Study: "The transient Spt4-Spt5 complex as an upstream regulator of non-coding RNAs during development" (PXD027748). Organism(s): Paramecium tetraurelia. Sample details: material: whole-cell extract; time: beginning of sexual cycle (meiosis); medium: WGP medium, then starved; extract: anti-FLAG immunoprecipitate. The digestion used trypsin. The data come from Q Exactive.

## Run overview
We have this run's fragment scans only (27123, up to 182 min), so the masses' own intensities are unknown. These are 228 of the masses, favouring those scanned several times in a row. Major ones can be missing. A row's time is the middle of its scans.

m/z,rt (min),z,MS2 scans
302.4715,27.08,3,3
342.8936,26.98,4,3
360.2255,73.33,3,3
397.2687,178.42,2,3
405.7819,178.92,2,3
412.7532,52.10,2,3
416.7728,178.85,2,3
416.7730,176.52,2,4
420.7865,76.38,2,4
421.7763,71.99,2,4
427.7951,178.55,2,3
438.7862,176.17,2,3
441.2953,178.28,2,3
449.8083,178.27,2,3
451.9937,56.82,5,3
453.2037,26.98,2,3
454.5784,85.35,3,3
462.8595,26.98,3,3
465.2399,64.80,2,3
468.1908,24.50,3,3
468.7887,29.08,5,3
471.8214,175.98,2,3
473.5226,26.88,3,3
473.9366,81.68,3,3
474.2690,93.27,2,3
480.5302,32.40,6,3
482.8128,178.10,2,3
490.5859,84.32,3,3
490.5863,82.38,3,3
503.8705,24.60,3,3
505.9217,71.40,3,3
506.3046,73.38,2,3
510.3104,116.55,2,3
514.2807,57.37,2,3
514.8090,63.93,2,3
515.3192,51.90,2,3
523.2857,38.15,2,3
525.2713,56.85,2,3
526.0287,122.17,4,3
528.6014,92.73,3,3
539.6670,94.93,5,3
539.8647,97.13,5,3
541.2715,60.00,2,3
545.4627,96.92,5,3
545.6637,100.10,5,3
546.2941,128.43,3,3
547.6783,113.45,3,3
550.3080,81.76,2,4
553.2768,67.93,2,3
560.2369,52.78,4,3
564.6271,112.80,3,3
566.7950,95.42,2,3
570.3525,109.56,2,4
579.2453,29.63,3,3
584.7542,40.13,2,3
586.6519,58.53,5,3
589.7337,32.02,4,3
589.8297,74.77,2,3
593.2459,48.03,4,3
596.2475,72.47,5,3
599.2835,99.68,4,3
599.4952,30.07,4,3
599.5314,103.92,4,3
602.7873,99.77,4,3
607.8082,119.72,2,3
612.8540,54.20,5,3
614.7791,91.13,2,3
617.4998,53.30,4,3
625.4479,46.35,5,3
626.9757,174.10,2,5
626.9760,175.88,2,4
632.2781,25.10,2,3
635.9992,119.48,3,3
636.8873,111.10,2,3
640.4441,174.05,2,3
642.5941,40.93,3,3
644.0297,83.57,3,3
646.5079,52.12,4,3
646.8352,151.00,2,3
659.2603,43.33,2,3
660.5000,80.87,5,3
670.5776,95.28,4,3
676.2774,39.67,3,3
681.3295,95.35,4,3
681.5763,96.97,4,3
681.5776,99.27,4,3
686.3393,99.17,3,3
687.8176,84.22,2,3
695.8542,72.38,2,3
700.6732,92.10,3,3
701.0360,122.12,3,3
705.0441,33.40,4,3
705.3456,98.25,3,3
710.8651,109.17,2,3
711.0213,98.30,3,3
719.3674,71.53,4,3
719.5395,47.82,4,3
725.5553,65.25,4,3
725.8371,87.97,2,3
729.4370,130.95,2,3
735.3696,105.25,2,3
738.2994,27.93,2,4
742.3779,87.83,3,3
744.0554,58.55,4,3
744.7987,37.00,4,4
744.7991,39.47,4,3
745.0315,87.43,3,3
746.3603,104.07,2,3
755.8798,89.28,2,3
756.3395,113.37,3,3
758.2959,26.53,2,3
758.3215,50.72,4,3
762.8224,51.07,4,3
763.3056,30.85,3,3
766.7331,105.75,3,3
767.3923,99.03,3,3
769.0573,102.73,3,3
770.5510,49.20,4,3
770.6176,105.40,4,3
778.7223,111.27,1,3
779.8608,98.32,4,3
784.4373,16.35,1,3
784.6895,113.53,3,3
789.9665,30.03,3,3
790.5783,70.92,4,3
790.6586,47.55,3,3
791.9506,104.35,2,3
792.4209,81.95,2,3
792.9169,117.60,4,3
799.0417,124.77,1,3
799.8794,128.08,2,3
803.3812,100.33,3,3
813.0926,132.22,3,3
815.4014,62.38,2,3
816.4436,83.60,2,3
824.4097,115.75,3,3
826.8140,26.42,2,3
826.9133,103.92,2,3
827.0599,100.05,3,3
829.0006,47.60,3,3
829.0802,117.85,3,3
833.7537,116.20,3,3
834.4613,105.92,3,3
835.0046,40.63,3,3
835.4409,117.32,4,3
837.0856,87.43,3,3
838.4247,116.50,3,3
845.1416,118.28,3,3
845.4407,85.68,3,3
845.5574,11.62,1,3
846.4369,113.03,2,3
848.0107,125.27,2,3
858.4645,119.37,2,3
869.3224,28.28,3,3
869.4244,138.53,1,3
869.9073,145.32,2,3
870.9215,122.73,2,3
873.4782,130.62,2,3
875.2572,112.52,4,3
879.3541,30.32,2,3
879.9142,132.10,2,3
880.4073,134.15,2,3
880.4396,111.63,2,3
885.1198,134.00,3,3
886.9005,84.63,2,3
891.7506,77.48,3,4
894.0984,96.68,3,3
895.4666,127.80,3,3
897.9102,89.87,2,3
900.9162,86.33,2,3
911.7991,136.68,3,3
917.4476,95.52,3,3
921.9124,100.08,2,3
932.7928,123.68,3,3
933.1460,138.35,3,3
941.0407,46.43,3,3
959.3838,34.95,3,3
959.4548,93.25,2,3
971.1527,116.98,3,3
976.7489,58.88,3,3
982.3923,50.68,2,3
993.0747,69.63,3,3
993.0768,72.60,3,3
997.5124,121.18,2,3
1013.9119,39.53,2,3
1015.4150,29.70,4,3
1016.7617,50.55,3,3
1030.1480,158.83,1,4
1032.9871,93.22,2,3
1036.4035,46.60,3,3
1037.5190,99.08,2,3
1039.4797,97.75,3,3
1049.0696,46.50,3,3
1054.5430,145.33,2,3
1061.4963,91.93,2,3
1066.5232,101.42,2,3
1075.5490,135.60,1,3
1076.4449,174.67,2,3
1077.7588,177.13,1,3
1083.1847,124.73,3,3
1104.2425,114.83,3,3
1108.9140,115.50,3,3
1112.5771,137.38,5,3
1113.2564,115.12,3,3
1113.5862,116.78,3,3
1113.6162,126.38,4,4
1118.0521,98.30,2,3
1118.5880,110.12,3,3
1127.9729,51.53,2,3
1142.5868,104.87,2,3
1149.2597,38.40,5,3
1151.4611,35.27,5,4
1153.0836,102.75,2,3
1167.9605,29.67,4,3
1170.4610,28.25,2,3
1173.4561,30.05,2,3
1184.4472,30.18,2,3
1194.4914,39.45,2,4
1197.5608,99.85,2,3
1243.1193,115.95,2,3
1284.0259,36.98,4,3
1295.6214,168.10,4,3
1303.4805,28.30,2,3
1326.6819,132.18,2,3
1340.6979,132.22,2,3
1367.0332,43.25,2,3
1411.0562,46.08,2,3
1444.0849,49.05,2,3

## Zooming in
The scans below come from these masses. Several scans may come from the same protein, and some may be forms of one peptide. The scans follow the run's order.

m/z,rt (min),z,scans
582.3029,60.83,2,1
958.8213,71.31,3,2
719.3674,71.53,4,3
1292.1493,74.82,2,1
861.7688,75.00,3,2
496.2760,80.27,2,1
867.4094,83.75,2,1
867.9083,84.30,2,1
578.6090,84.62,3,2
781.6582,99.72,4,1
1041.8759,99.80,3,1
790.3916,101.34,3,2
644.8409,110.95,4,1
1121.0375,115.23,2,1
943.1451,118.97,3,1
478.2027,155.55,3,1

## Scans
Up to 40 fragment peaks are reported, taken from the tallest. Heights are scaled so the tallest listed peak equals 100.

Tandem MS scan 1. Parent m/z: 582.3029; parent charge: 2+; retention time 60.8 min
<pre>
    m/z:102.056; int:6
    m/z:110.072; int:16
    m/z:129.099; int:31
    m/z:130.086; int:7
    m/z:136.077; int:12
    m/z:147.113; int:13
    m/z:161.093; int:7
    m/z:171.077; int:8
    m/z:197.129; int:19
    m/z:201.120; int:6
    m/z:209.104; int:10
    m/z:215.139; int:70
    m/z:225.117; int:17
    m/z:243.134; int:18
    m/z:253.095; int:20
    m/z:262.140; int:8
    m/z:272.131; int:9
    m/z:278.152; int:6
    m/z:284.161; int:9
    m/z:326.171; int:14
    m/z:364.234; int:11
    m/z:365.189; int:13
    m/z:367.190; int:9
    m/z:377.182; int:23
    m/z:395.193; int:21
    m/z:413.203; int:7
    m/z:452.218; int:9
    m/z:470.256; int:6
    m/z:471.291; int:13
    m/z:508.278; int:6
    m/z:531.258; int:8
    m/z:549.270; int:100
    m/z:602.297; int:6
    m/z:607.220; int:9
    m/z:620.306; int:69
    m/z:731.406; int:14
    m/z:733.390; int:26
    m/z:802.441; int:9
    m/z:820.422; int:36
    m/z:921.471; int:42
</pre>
Ion assignments:
- y5, 549.27
- a2, 215.14
- y6, 620.31
- y9, 921.47
- y8, 820.42
- y7, 733.39
- b2, 243.13
- b3-H2O, 326.17
- y3, 365.19
- y1, 147.11
- y4, 452.22
- y5-H2O, 531.26
- b4-H2O, 413.20
- y1-NH3, 130.09
- y6-H2O, 602.30
- y2, 278.15
- a1, 102.06
Candidate: ELTSLAPSSMK, 0.99
Source protein: Actin 1 isoform 1 (act1-1, Q867E9)

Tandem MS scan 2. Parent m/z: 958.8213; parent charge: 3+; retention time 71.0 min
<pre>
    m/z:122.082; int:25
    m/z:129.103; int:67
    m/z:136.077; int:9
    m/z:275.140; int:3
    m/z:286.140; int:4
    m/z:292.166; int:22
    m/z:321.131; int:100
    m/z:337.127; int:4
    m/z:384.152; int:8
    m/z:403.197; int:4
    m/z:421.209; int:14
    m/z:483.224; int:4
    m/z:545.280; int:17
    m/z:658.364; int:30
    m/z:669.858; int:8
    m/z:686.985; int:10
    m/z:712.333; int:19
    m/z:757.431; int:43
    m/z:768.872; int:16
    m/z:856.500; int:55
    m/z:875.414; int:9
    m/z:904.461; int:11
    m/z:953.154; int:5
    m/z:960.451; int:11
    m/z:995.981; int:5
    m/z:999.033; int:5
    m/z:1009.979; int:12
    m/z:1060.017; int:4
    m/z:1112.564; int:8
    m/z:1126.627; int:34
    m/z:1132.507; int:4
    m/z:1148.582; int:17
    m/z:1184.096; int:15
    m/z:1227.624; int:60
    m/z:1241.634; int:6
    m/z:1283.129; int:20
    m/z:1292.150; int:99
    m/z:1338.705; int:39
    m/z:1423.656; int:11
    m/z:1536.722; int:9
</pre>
Ion assignments:
- y23++, 1292.15
- y22++, 1227.62
- y7, 856.50
- y6, 757.43
- y12, 1338.71
- y10, 1126.63
- y5, 658.36
- b2, 292.17
- y23-H2O++, 1283.13
- b12++, 712.33
- y20++, 1148.58
- y4, 545.28
- b13++, 768.87
- y21++, 1184.10
- b3, 421.21
- b18++, 1009.98
- b17++, 960.45
- b12, 1423.66
- y24+++, 904.46
- Y immonium, 136.08
- b13, 1536.72
- internal PDGN, 384.15
- y12++, 669.86
- y17++, 999.03
- parent-NH3+++, 953.15
- b3-H2O, 403.20
- b2-NH3, 275.14
Candidate: YKESAANNRPYELPDGNVVVIQNQR, 0.99
Source protein: Actin 1 isoform 1 (act1-1, Q867E9)

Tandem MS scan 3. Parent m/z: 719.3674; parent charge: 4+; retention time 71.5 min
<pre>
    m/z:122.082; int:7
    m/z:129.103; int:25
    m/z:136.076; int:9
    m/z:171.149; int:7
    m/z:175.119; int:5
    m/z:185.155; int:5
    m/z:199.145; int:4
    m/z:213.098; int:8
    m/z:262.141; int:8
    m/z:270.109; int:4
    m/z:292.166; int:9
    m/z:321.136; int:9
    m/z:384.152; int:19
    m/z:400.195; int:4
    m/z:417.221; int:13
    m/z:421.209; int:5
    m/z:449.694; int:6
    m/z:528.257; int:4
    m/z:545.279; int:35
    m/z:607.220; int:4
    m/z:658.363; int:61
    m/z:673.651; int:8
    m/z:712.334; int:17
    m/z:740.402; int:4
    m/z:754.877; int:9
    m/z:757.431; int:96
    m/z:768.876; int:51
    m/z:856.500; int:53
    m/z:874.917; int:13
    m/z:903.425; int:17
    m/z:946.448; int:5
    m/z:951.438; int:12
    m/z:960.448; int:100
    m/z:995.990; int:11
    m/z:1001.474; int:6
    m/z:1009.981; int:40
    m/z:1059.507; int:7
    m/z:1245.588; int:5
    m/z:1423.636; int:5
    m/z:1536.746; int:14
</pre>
The same neutral mass as scan 2, in a different charge state. The peaks in common include scan 2's b13, b13++, b17++, b18++, y4, y5, y6 and y7.
Ion assignments:
- b17++, 960.45
- y6, 757.43
- y5, 658.36
- y7, 856.50
- b13++, 768.88
- b18++, 1009.98
- y4, 545.28
- internal PDGN, 384.15
- b12++, 712.33
- b16++, 903.43
- b13, 1536.75
- y3, 417.22
- b15++, 874.92
- b17-H2O++, 951.44
- Y immonium, 136.08
- b2, 292.17
- b18+++, 673.65
- b19++, 1059.51
- internal VV-CO, 171.15
- b18-NH3++, 1001.47
- b3, 421.21
- y1, 175.12
- internal VV, 199.15
- y3-NH3, 400.20
- y4-NH3, 528.26
- y6-NH3, 740.40
- internal PDG, 270.11
Candidate: YKESAANNRPYELPDGNVVVIQNQR, 0.98
Source protein: Actin 1 isoform 1 (act1-1, Q867E9)

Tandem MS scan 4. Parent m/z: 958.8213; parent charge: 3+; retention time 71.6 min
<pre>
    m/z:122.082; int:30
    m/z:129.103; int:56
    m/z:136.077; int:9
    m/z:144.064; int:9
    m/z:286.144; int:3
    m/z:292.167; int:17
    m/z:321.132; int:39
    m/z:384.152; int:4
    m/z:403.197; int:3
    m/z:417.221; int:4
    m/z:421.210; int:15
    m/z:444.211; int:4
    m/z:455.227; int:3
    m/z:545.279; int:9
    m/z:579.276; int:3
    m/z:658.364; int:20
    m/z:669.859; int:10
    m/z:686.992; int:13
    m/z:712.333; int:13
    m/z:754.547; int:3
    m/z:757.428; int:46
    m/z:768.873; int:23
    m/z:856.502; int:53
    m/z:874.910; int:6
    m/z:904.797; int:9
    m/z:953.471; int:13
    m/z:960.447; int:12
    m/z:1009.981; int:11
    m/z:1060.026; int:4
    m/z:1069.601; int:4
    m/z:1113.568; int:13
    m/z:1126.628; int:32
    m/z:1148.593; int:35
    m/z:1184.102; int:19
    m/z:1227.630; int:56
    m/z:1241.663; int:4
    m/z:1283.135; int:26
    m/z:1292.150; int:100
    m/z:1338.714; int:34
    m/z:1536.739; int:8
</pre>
The same precursor as scan 2. Recurring here: scan 2's y7, y10, y12, y12++, y20++, y21++, y22++ and y23++.
Ion assignments:
- y23++, 1292.15
- y22++, 1227.63
- y7, 856.50
- y6, 757.43
- y20++, 1148.59
- y12, 1338.71
- y10, 1126.63
- y23-H2O++, 1283.14
- b13++, 768.87
- y5, 658.36
- y21++, 1184.10
- b2, 292.17
- b3, 421.21
- b12++, 712.33
- b17++, 960.45
- b18++, 1009.98
- y12++, 669.86
- y4, 545.28
- Y immonium, 136.08
- b13, 1536.74
- b15++, 874.91
- internal PDGN, 384.15
- y3, 417.22
- y11, 1241.66
- y9, 1069.60
- b5, 579.28
- b3-H2O, 403.20
Candidate: YKESAANNRPYELPDGNVVVIQNQR, 0.99
Source protein: Actin 1 isoform 1 (act1-1, Q867E9)

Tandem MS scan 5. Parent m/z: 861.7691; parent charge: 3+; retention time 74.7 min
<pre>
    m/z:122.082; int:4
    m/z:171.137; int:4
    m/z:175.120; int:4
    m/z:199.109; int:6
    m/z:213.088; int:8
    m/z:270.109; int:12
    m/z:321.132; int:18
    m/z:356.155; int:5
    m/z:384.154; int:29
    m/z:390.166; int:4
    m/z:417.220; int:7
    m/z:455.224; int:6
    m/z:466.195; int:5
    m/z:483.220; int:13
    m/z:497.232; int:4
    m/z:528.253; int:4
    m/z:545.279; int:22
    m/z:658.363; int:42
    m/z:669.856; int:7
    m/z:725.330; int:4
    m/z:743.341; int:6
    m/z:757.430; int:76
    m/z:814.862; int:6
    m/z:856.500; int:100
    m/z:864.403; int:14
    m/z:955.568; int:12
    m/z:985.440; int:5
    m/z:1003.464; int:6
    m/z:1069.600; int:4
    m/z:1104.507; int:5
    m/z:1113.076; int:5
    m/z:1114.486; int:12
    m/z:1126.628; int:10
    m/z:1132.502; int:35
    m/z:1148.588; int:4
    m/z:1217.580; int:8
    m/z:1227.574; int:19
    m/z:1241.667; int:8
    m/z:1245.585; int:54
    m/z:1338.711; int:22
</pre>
Against scan 3, the neutral mass is about 291.16 Da lighter. Recurring here: scan 3's y1, y3, y4, y5, y6 and y7. Moved by the same mass, divided by the ion's charge: that scan's b13 to 1245.59 (b11 here), b17++ to 814.86 (b15++ here), b18++ to 864.40 (b16++ here).
Ion assignments:
- y7, 856.50
- y6, 757.43
- b11, 1245.59
- y5, 658.36
- b10, 1132.50
- internal PDGN, 384.15
- y12, 1338.71
- y4, 545.28
- b11-H2O, 1227.57
- b16++, 864.40
- internal PDGNV, 483.22
- b10-H2O, 1114.49
- b3-H2O, 270.11
- y8, 955.57
- y10, 1126.63
- internal PD, 213.09
- y11, 1241.67
- y12++, 669.86
- y3, 417.22
- b7, 743.34
- b9, 1003.46
- b15++, 814.86
- y19++, 1113.08
- a10, 1104.51
- b9-H2O, 985.44
- y4-NH3, 528.25
- b7-H2O, 725.33
- y1, 175.12
- y20++, 1148.59
- internal PYE, 390.17
Candidate: ESAANNRPYELPDGNVVVIQNQR, 0.99
Source protein: Actin 1 isoform 1 (act1-1, Q867E9)

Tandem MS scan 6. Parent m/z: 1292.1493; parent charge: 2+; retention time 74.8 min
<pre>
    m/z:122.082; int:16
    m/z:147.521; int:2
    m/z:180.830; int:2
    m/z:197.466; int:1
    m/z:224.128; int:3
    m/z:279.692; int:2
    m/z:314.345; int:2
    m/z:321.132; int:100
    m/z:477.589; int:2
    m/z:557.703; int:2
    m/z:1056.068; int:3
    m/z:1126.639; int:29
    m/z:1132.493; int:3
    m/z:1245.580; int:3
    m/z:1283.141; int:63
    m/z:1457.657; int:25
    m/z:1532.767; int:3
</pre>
Same neutral mass as scan 5, at another charge and at about the same time. Recurring here: that scan's b10, b11 and y10.
Ion assignments:
- parent-H2O++, 1283.14
- y10, 1126.64
- b13, 1457.66
- b10, 1132.49
- b11, 1245.58
- y18++, 1056.07
Candidate: ESAANNRPYELPDGNVVVIQNQR, 0.60
Source protein: Actin 1 isoform 1 (act1-1, Q867E9), if the peptide is right

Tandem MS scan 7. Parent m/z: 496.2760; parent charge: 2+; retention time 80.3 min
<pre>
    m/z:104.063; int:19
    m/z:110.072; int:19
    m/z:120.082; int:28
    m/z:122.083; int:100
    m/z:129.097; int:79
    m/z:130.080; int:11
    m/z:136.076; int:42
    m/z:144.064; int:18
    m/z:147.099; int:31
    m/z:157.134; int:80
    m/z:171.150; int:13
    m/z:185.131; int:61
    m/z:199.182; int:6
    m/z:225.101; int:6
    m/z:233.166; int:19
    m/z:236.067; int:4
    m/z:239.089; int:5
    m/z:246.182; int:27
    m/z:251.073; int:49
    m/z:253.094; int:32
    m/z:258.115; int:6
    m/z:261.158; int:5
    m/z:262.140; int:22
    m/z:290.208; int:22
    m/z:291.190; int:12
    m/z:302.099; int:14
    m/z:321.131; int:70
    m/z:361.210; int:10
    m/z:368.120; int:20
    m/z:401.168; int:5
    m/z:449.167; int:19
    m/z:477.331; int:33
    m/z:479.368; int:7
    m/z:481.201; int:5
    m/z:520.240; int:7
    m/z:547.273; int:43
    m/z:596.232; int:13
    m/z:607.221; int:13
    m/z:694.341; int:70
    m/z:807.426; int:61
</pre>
Ion assignments:
- a2, 157.13
- y6, 694.34
- y7, 807.43
- b2, 185.13
- y5, 547.27
- F immonium, 120.08
- y2, 246.18
- internal FGED, 449.17
- internal GED, 302.10
- y3, 361.21
- internal GEDV, 401.17
Candidate: ALLFGEDVK, 0.99
Source protein: 3-methyl-2-oxobutanoate dehydrogenase (2-methylpropanoyl-transferring) (GSPATT00012197001, A0D0S8)

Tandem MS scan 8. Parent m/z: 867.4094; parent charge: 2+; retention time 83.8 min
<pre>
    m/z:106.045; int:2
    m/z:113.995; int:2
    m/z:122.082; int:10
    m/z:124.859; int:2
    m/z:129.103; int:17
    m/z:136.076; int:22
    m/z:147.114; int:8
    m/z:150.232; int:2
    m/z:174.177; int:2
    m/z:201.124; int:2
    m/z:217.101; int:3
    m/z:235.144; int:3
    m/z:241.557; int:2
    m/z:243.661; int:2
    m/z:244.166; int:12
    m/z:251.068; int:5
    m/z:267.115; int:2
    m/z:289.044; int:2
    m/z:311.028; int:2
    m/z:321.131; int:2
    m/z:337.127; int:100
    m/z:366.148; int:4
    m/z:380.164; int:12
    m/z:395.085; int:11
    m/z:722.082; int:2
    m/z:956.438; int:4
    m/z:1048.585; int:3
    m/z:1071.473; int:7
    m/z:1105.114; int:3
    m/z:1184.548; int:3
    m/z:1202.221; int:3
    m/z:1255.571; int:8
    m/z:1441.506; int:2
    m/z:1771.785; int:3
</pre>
Ion assignments:
- Y immonium, 136.08
- y1-H2O, 129.10
- b3, 380.16
- y1, 147.11
- y10, 1255.57
- y8, 1071.47
- y7, 956.44
- internal CYV, 366.15
- y9, 1184.55
- b2, 217.10
Candidate: LCYVALDYEEEMKK, 0.99
Source protein: Actin 1 isoform 1 (act1-1, Q867E9)

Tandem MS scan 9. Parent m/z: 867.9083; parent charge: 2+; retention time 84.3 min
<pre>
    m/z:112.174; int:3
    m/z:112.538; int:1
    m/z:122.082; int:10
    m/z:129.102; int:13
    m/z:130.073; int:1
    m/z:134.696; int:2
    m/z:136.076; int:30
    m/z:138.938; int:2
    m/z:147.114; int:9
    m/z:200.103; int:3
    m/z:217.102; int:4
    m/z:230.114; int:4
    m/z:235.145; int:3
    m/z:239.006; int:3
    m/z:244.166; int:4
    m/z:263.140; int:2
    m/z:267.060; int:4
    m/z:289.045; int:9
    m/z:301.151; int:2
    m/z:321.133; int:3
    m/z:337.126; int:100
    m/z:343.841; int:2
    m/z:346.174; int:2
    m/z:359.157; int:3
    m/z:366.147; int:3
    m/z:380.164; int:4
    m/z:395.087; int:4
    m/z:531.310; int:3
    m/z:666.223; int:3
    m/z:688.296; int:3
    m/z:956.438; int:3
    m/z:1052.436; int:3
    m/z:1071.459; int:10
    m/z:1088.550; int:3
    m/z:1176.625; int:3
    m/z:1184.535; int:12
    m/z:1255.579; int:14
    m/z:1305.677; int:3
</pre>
Ion assignments:
- Y immonium, 136.08
- y10, 1255.58
- y1-H2O, 129.10
- y9, 1184.54
- y8, 1071.46
- y1, 147.11
- b3, 380.16
- b2, 217.10
- internal CYV, 366.15
- y7, 956.44
Candidate: LCYVALDYEEEMKK at M+1, 0.99
Source protein: Actin 1 isoform 1 (act1-1, Q867E9)

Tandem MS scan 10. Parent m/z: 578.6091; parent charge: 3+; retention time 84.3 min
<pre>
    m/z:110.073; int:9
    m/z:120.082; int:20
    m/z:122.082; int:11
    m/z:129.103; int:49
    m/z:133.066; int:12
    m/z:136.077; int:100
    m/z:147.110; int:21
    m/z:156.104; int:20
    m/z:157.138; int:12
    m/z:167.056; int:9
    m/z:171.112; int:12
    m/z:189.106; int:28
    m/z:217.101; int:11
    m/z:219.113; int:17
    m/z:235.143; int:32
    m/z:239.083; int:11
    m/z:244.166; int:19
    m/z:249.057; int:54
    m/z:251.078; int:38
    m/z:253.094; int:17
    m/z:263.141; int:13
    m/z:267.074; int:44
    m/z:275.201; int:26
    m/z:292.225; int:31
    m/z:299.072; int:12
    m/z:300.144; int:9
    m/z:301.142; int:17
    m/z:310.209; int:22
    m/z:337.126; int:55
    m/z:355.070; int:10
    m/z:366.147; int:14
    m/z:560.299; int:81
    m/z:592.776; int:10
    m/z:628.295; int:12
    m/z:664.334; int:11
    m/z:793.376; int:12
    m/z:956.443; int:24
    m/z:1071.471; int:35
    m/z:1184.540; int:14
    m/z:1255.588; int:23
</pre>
Same neutral mass as scan 8, at another charge. Shared peaks include that scan's b2, y1, y7, y8, y9 and y10.
Ion assignments:
- Y immonium, 136.08
- y1-H2O, 129.10
- y8, 1071.47
- a2, 189.11
- y7, 956.44
- y10, 1255.59
- y1, 147.11
- internal CYV, 366.15
- y9, 1184.54
- y10++, 628.30
- y6, 793.38
- b2, 217.10
- y5, 664.33
- y9++, 592.78
Candidate: LCYVALDYEEEMKK, 0.99
Source protein: Actin 1 isoform 1 (act1-1, Q867E9)

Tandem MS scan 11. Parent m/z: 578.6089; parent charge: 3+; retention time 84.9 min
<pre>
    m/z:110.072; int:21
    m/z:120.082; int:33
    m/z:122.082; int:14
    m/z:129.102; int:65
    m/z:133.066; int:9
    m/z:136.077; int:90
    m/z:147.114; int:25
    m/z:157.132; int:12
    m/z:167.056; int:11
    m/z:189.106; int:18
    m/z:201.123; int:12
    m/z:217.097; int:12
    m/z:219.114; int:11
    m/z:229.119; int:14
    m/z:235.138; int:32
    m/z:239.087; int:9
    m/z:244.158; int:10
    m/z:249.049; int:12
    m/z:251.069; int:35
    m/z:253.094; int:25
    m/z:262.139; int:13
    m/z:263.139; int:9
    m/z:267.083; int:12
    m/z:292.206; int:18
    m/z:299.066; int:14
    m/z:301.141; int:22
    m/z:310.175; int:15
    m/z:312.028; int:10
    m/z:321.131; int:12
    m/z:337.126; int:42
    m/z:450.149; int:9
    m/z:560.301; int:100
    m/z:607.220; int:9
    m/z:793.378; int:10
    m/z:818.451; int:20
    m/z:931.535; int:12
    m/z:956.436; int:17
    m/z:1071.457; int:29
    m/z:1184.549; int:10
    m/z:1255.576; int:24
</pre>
The same precursor as scan 10. Shared peaks include that scan's b2, y1, y6, y7, y8, y9 and y10.
Ion assignments:
- Y immonium, 136.08
- y1-H2O, 129.10
- y8, 1071.46
- y1, 147.11
- y10, 1255.58
- a2, 189.11
- y7, 956.44
- b2, 217.10
- y6, 793.38
- y9, 1184.55
Candidate: LCYVALDYEEEMKK, 0.99
Source protein: Actin 1 isoform 1 (act1-1, Q867E9)

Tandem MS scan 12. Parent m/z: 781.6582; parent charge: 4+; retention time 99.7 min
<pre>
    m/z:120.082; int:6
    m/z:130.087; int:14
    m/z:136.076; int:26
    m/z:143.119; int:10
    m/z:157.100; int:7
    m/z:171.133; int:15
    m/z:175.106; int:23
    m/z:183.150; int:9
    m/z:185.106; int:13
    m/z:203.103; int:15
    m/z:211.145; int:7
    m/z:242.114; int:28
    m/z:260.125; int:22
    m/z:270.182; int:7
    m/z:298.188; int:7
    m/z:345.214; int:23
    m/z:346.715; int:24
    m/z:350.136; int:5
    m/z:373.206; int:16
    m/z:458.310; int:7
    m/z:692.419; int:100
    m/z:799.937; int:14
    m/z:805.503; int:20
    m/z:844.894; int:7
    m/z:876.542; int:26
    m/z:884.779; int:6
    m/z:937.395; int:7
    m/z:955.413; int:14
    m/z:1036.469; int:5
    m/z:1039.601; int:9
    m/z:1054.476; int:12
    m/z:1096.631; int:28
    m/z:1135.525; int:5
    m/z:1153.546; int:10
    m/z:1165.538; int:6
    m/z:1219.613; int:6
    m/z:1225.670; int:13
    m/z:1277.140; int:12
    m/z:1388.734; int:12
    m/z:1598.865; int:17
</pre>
Ion assignments:
- y6, 692.42
- b3-H2O, 242.11
- y10, 1096.63
- y8, 876.54
- Y immonium, 136.08
- y6++, 346.72
- a2, 175.11
- a4, 345.21
- b3, 260.13
- y7, 805.50
- y14, 1598.87
- b4, 373.21
- b2, 203.10
- y14++, 799.94
- y11, 1225.67
- y24++, 1277.14
- y12, 1388.73
- y9, 1039.60
- internal PI-CO, 183.15
- y5++, 298.19
- internal PI, 211.15
- y4, 458.31
- internal GIV, 270.18
- y25+++, 884.78
- y23++, 1219.61
- internal YEG, 350.14
Candidate: TTGIVVDSGDGVSHTVPIYEGYALPHAVLR, 0.99
Source protein: Actin 1 isoform 1 (act1-1, Q867E9)

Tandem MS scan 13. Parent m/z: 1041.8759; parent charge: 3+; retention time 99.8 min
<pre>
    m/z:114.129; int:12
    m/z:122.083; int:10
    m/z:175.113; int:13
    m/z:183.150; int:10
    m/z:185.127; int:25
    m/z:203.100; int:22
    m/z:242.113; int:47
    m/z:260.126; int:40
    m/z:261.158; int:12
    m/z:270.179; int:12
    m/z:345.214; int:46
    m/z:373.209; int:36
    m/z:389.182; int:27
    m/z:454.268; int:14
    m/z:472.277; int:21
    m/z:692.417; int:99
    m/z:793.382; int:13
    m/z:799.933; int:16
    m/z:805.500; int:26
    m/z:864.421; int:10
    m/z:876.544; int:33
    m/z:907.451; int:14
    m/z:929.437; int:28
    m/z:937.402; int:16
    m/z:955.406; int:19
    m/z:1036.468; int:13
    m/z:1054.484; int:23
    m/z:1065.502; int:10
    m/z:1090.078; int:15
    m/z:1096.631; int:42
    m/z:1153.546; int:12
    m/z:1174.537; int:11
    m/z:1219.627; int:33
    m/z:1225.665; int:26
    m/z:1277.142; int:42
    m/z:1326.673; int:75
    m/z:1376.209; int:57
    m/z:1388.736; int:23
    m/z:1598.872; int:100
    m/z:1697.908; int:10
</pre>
The same neutral mass as scan 12, at another charge and at about the same time. Recurring here: scan 12's y8, y10, y11, y12, y14, y14++, y23++ and y24++.
Ion assignments:
- y14, 1598.87
- y6, 692.42
- y25++, 1326.67
- y26++, 1376.21
- b3-H2O, 242.11
- a4, 345.21
- y10, 1096.63
- y24++, 1277.14
- b3, 260.13
- b4, 373.21
- y8, 876.54
- y23++, 1219.63
- y7, 805.50
- y11, 1225.67
- internal AL, 185.13
- y12, 1388.74
- b2, 203.10
- b5, 472.28
- y14++, 799.93
- y20++, 1090.08
- b5-H2O, 454.27
- internal GIV, 270.18
- y15, 1697.91
Candidate: TTGIVVDSGDGVSHTVPIYEGYALPHAVLR, 0.99
Source protein: Actin 1 isoform 1 (act1-1, Q867E9)

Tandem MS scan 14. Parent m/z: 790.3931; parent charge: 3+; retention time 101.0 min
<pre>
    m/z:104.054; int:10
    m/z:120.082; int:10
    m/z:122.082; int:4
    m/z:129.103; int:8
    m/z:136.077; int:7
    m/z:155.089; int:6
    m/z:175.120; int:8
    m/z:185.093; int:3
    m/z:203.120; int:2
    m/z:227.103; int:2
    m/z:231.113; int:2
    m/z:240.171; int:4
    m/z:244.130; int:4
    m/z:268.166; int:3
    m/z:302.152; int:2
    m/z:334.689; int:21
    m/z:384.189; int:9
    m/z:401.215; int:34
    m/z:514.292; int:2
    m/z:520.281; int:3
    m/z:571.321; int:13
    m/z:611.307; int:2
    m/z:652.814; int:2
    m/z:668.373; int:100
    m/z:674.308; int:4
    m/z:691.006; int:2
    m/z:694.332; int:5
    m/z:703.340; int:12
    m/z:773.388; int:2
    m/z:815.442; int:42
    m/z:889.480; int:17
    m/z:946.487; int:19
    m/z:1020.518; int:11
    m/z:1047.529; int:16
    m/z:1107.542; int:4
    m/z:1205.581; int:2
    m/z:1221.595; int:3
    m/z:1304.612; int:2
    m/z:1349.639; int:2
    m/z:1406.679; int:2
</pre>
Ion assignments:
- y6, 668.37
- y7, 815.44
- y3, 401.22
- y6++, 334.69
- y8, 946.49
- b8, 889.48
- y9, 1047.53
- y5, 571.32
- b14-H2O++, 703.34
- b9, 1020.52
- F immonium, 120.08
- M immonium, 104.05
- y3-NH3, 384.19
- y1, 175.12
- Y immonium, 136.08
- b10, 1107.54
- b6-NH3, 674.31
- b2, 244.13
- b12, 1221.60
- b4, 520.28
- internal PGI, 268.17
- y4, 514.29
- b13-H2O++, 652.81
- y13, 1349.64
- internal FPG, 302.15
- b7-NH3, 773.39
- b12++, 611.31
- b2-NH3, 227.10
- b14-NH3, 1406.68
Candidate: KDLYGNVVMSGGTTMFPGIPER, 0.99
Source protein: Actin 1 isoform 1 (act1-1, Q867E9)

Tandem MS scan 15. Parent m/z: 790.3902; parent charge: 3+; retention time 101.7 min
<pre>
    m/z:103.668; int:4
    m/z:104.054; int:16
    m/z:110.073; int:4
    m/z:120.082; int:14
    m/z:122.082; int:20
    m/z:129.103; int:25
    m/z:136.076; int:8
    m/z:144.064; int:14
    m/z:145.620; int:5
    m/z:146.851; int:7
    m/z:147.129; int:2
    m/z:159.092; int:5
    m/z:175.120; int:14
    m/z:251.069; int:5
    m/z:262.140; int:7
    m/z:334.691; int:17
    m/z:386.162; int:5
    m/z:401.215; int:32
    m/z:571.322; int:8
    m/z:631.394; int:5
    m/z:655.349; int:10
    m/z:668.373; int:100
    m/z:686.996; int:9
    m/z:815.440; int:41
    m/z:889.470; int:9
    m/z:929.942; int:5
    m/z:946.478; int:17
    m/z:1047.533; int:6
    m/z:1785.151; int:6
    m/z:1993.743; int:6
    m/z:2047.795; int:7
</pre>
The same precursor as scan 14. Shared peaks include scan 14's y1, y3, y5, y6, y6++, y7, y8 and y9.
Ion assignments:
- y6, 668.37
- y7, 815.44
- y3, 401.22
- y8, 946.48
- y6++, 334.69
- M immonium, 104.05
- F immonium, 120.08
- y1, 175.12
- b8, 889.47
- Y immonium, 136.08
- y5, 571.32
- y9, 1047.53
Candidate: KDLYGNVVMSGGTTMFPGIPER, 0.90
Source protein: Actin 1 isoform 1 (act1-1, Q867E9)

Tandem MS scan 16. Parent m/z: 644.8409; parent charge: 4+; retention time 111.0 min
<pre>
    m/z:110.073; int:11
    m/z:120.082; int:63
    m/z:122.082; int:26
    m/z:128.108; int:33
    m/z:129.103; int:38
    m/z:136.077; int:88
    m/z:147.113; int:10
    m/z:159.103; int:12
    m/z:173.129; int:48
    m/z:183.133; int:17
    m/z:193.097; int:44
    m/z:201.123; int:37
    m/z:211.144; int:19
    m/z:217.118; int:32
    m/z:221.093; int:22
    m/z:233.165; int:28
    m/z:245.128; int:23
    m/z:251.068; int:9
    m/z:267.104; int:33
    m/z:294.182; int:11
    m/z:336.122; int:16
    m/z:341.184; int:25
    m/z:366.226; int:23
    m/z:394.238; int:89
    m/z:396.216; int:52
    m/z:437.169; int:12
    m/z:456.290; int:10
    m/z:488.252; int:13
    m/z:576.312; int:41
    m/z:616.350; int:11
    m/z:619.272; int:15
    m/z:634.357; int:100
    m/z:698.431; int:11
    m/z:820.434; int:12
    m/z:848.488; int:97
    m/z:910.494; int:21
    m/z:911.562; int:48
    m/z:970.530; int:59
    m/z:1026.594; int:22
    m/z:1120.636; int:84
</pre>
Ion assignments:
- y5, 634.36
- y14++, 848.49
- Y immonium, 136.08
- y9, 1120.64
- F immonium, 120.08
- y16++, 970.53
- a2, 173.13
- internal GY-CO, 193.10
- internal PLVHE, 576.31
- y1-H2O, 129.10
- b2, 201.12
- internal PDK, 341.18
- internal PF, 245.13
- internal GY, 221.09
- y7, 910.49
- internal PL, 211.14
- b6-H2O, 619.27
- internal PDKF, 488.25
- internal TGYD, 437.17
- H immonium, 110.07
- y5-H2O, 616.35
- y2, 294.18
- y1, 147.11
Candidate: VTGYDTPFPLVHEPIYLPDKFK, 0.90
Source protein: 3-methyl-2-oxobutanoate dehydrogenase (2-methylpropanoyl-transferring) (GSPATT00012197001, A0D0S8)

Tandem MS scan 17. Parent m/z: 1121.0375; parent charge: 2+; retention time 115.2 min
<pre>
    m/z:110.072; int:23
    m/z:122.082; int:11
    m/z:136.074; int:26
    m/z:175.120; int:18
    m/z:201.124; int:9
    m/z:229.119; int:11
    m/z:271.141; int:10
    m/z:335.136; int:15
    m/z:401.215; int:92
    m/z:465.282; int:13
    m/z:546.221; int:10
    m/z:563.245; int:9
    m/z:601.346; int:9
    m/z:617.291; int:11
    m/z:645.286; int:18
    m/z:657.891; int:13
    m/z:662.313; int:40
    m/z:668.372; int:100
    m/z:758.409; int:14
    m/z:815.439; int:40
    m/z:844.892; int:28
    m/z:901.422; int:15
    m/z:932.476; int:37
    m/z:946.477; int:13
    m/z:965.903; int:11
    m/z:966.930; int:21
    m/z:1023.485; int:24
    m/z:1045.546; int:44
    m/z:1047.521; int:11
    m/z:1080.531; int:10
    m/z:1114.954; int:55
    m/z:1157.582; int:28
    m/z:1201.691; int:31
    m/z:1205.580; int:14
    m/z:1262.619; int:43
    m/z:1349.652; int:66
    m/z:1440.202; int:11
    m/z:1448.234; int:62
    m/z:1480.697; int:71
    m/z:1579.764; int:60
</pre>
Compared with scan 15, the neutral mass is about 128.09 Da lighter. Shared peaks include that scan's y1, y3, y6, y7, y8 and y9.
Ion assignments:
- y6, 668.37
- y3, 401.22
- y14, 1480.70
- y13, 1349.65
- y15, 1579.76
- y12, 1262.62
- b6, 662.31
- y7, 815.44
- Y immonium, 136.07
- b6-NH3, 645.29
- y1, 175.12
- internal YGN, 335.14
- y11, 1205.58
- y8, 946.48
- b2, 229.12
- y9, 1047.52
- b5-NH3, 546.22
- internal GNV, 271.14
- b5, 563.25
- a2, 201.12
Candidate: DLYGNVVMSGGTTMFPGIPER, 0.99
Source protein: Actin 1 isoform 1 (act1-1, Q867E9)

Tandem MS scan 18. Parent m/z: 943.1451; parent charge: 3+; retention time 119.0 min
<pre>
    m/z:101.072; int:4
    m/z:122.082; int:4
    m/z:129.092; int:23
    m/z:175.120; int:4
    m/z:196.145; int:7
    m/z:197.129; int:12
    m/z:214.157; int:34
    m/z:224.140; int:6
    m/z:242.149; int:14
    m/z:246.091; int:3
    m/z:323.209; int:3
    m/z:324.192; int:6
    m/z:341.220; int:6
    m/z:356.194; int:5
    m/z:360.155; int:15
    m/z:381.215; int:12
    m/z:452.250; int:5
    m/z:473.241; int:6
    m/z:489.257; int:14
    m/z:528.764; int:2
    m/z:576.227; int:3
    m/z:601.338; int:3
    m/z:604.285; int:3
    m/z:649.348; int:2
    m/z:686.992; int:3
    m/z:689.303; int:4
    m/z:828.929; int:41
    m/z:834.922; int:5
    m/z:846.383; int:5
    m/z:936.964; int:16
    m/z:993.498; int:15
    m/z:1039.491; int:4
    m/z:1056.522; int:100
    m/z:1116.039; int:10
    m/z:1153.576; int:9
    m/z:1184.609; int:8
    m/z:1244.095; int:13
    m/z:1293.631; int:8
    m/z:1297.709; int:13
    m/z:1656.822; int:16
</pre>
Ion assignments:
- y8, 1056.52
- y13++, 828.93
- a2, 214.16
- y13, 1656.82
- y15++, 936.96
- y16++, 993.50
- internal DPF, 360.16
- b2, 242.15
- y3, 489.26
- y10, 1297.71
- y21++, 1244.10
- b4-NH3, 381.22
- y18++, 1116.04
- b11-H2O, 1153.58
- y9, 1184.61
- y22++, 1293.63
- b3, 341.22
- internal PFDL, 473.24
- b3-NH3, 324.19
- b2-H2O, 224.14
- y6, 846.38
- b5-NH3, 452.25
- internal LNQ, 356.19
- a1, 101.07
- y1, 175.12
- y8-NH3, 1039.49
- b3-H2O, 323.21
- y4, 604.29
- internal NM, 246.09
- y8++, 528.76
- y10++, 649.35
Candidate: QIVGAQNMITDPFDLKPLNQDWQR, 0.99
Source protein: FAD-binding PCMH-type domain-containing protein (GSPATT00036992001, A0CBP2)

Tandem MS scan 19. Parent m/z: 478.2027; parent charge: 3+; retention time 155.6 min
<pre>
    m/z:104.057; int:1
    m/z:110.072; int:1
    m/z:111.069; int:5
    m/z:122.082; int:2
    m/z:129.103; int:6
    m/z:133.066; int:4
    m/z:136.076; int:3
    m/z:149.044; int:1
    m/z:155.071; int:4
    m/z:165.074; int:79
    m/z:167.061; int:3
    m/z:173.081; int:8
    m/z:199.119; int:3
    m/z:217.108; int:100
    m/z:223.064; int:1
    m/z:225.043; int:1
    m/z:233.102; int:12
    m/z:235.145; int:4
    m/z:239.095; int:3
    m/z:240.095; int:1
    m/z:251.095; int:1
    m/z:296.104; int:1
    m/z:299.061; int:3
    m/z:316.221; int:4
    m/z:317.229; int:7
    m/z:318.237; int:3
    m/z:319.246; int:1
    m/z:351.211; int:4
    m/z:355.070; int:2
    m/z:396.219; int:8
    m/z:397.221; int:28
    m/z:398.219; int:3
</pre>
Ion assignments: -
Candidate: no confident match

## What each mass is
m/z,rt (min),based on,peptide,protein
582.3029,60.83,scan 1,ELTSLAPSSMK,act1-1
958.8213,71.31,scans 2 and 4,YKESAANNRPYELPDGNVVVIQNQR,act1-1
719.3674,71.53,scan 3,YKESAANNRPYELPDGNVVVIQNQR,act1-1
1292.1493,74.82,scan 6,ESAANNRPYELPDGNVVVIQNQR (uncertain),"act1-1, if the peptide is right"
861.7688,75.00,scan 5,ESAANNRPYELPDGNVVVIQNQR,act1-1
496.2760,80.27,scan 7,ALLFGEDVK,3-methyl-2-oxobutanoate dehydrogenase (2-methylpropanoyl-transferring) (A0D0S8)
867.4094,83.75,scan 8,LCYVALDYEEEMKK,act1-1
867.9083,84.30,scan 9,LCYVALDYEEEMKK at M+1,act1-1
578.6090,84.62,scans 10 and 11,LCYVALDYEEEMKK,act1-1
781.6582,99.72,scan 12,TTGIVVDSGDGVSHTVPIYEGYALPHAVLR,act1-1
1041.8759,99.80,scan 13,TTGIVVDSGDGVSHTVPIYEGYALPHAVLR,act1-1
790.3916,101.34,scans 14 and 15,KDLYGNVVMSGGTTMFPGIPER,act1-1
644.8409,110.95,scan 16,VTGYDTPFPLVHEPIYLPDKFK,3-methyl-2-oxobutanoate dehydrogenase (2-methylpropanoyl-transferring) (A0D0S8)
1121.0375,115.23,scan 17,DLYGNVVMSGGTTMFPGIPER,act1-1
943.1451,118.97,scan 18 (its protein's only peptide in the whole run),QIVGAQNMITDPFDLKPLNQDWQR,FAD-binding PCMH-type domain-containing protein (A0CBP2) (rests on one peptide)
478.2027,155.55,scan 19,unlabelled,-

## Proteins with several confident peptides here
- Scans 1, 2, 3, 4, 5, 8, 9, 10, 11, 12, 13, 14, 15 and 17: 7 peptides of Actin 1 isoform 1 (act1-1, Q867E9). These scans cover residues 148-177, 216-254, 291-312 and 316-326 of its 375 residues. Scan 6 may belong here too.
- Scans 7 and 16: 2 peptides of 3-methyl-2-oxobutanoate dehydrogenase (2-methylpropanoyl-transferring) (GSPATT00012197001, A0D0S8). These scans cover residues 49-57 and 317-338 of its 349 residues.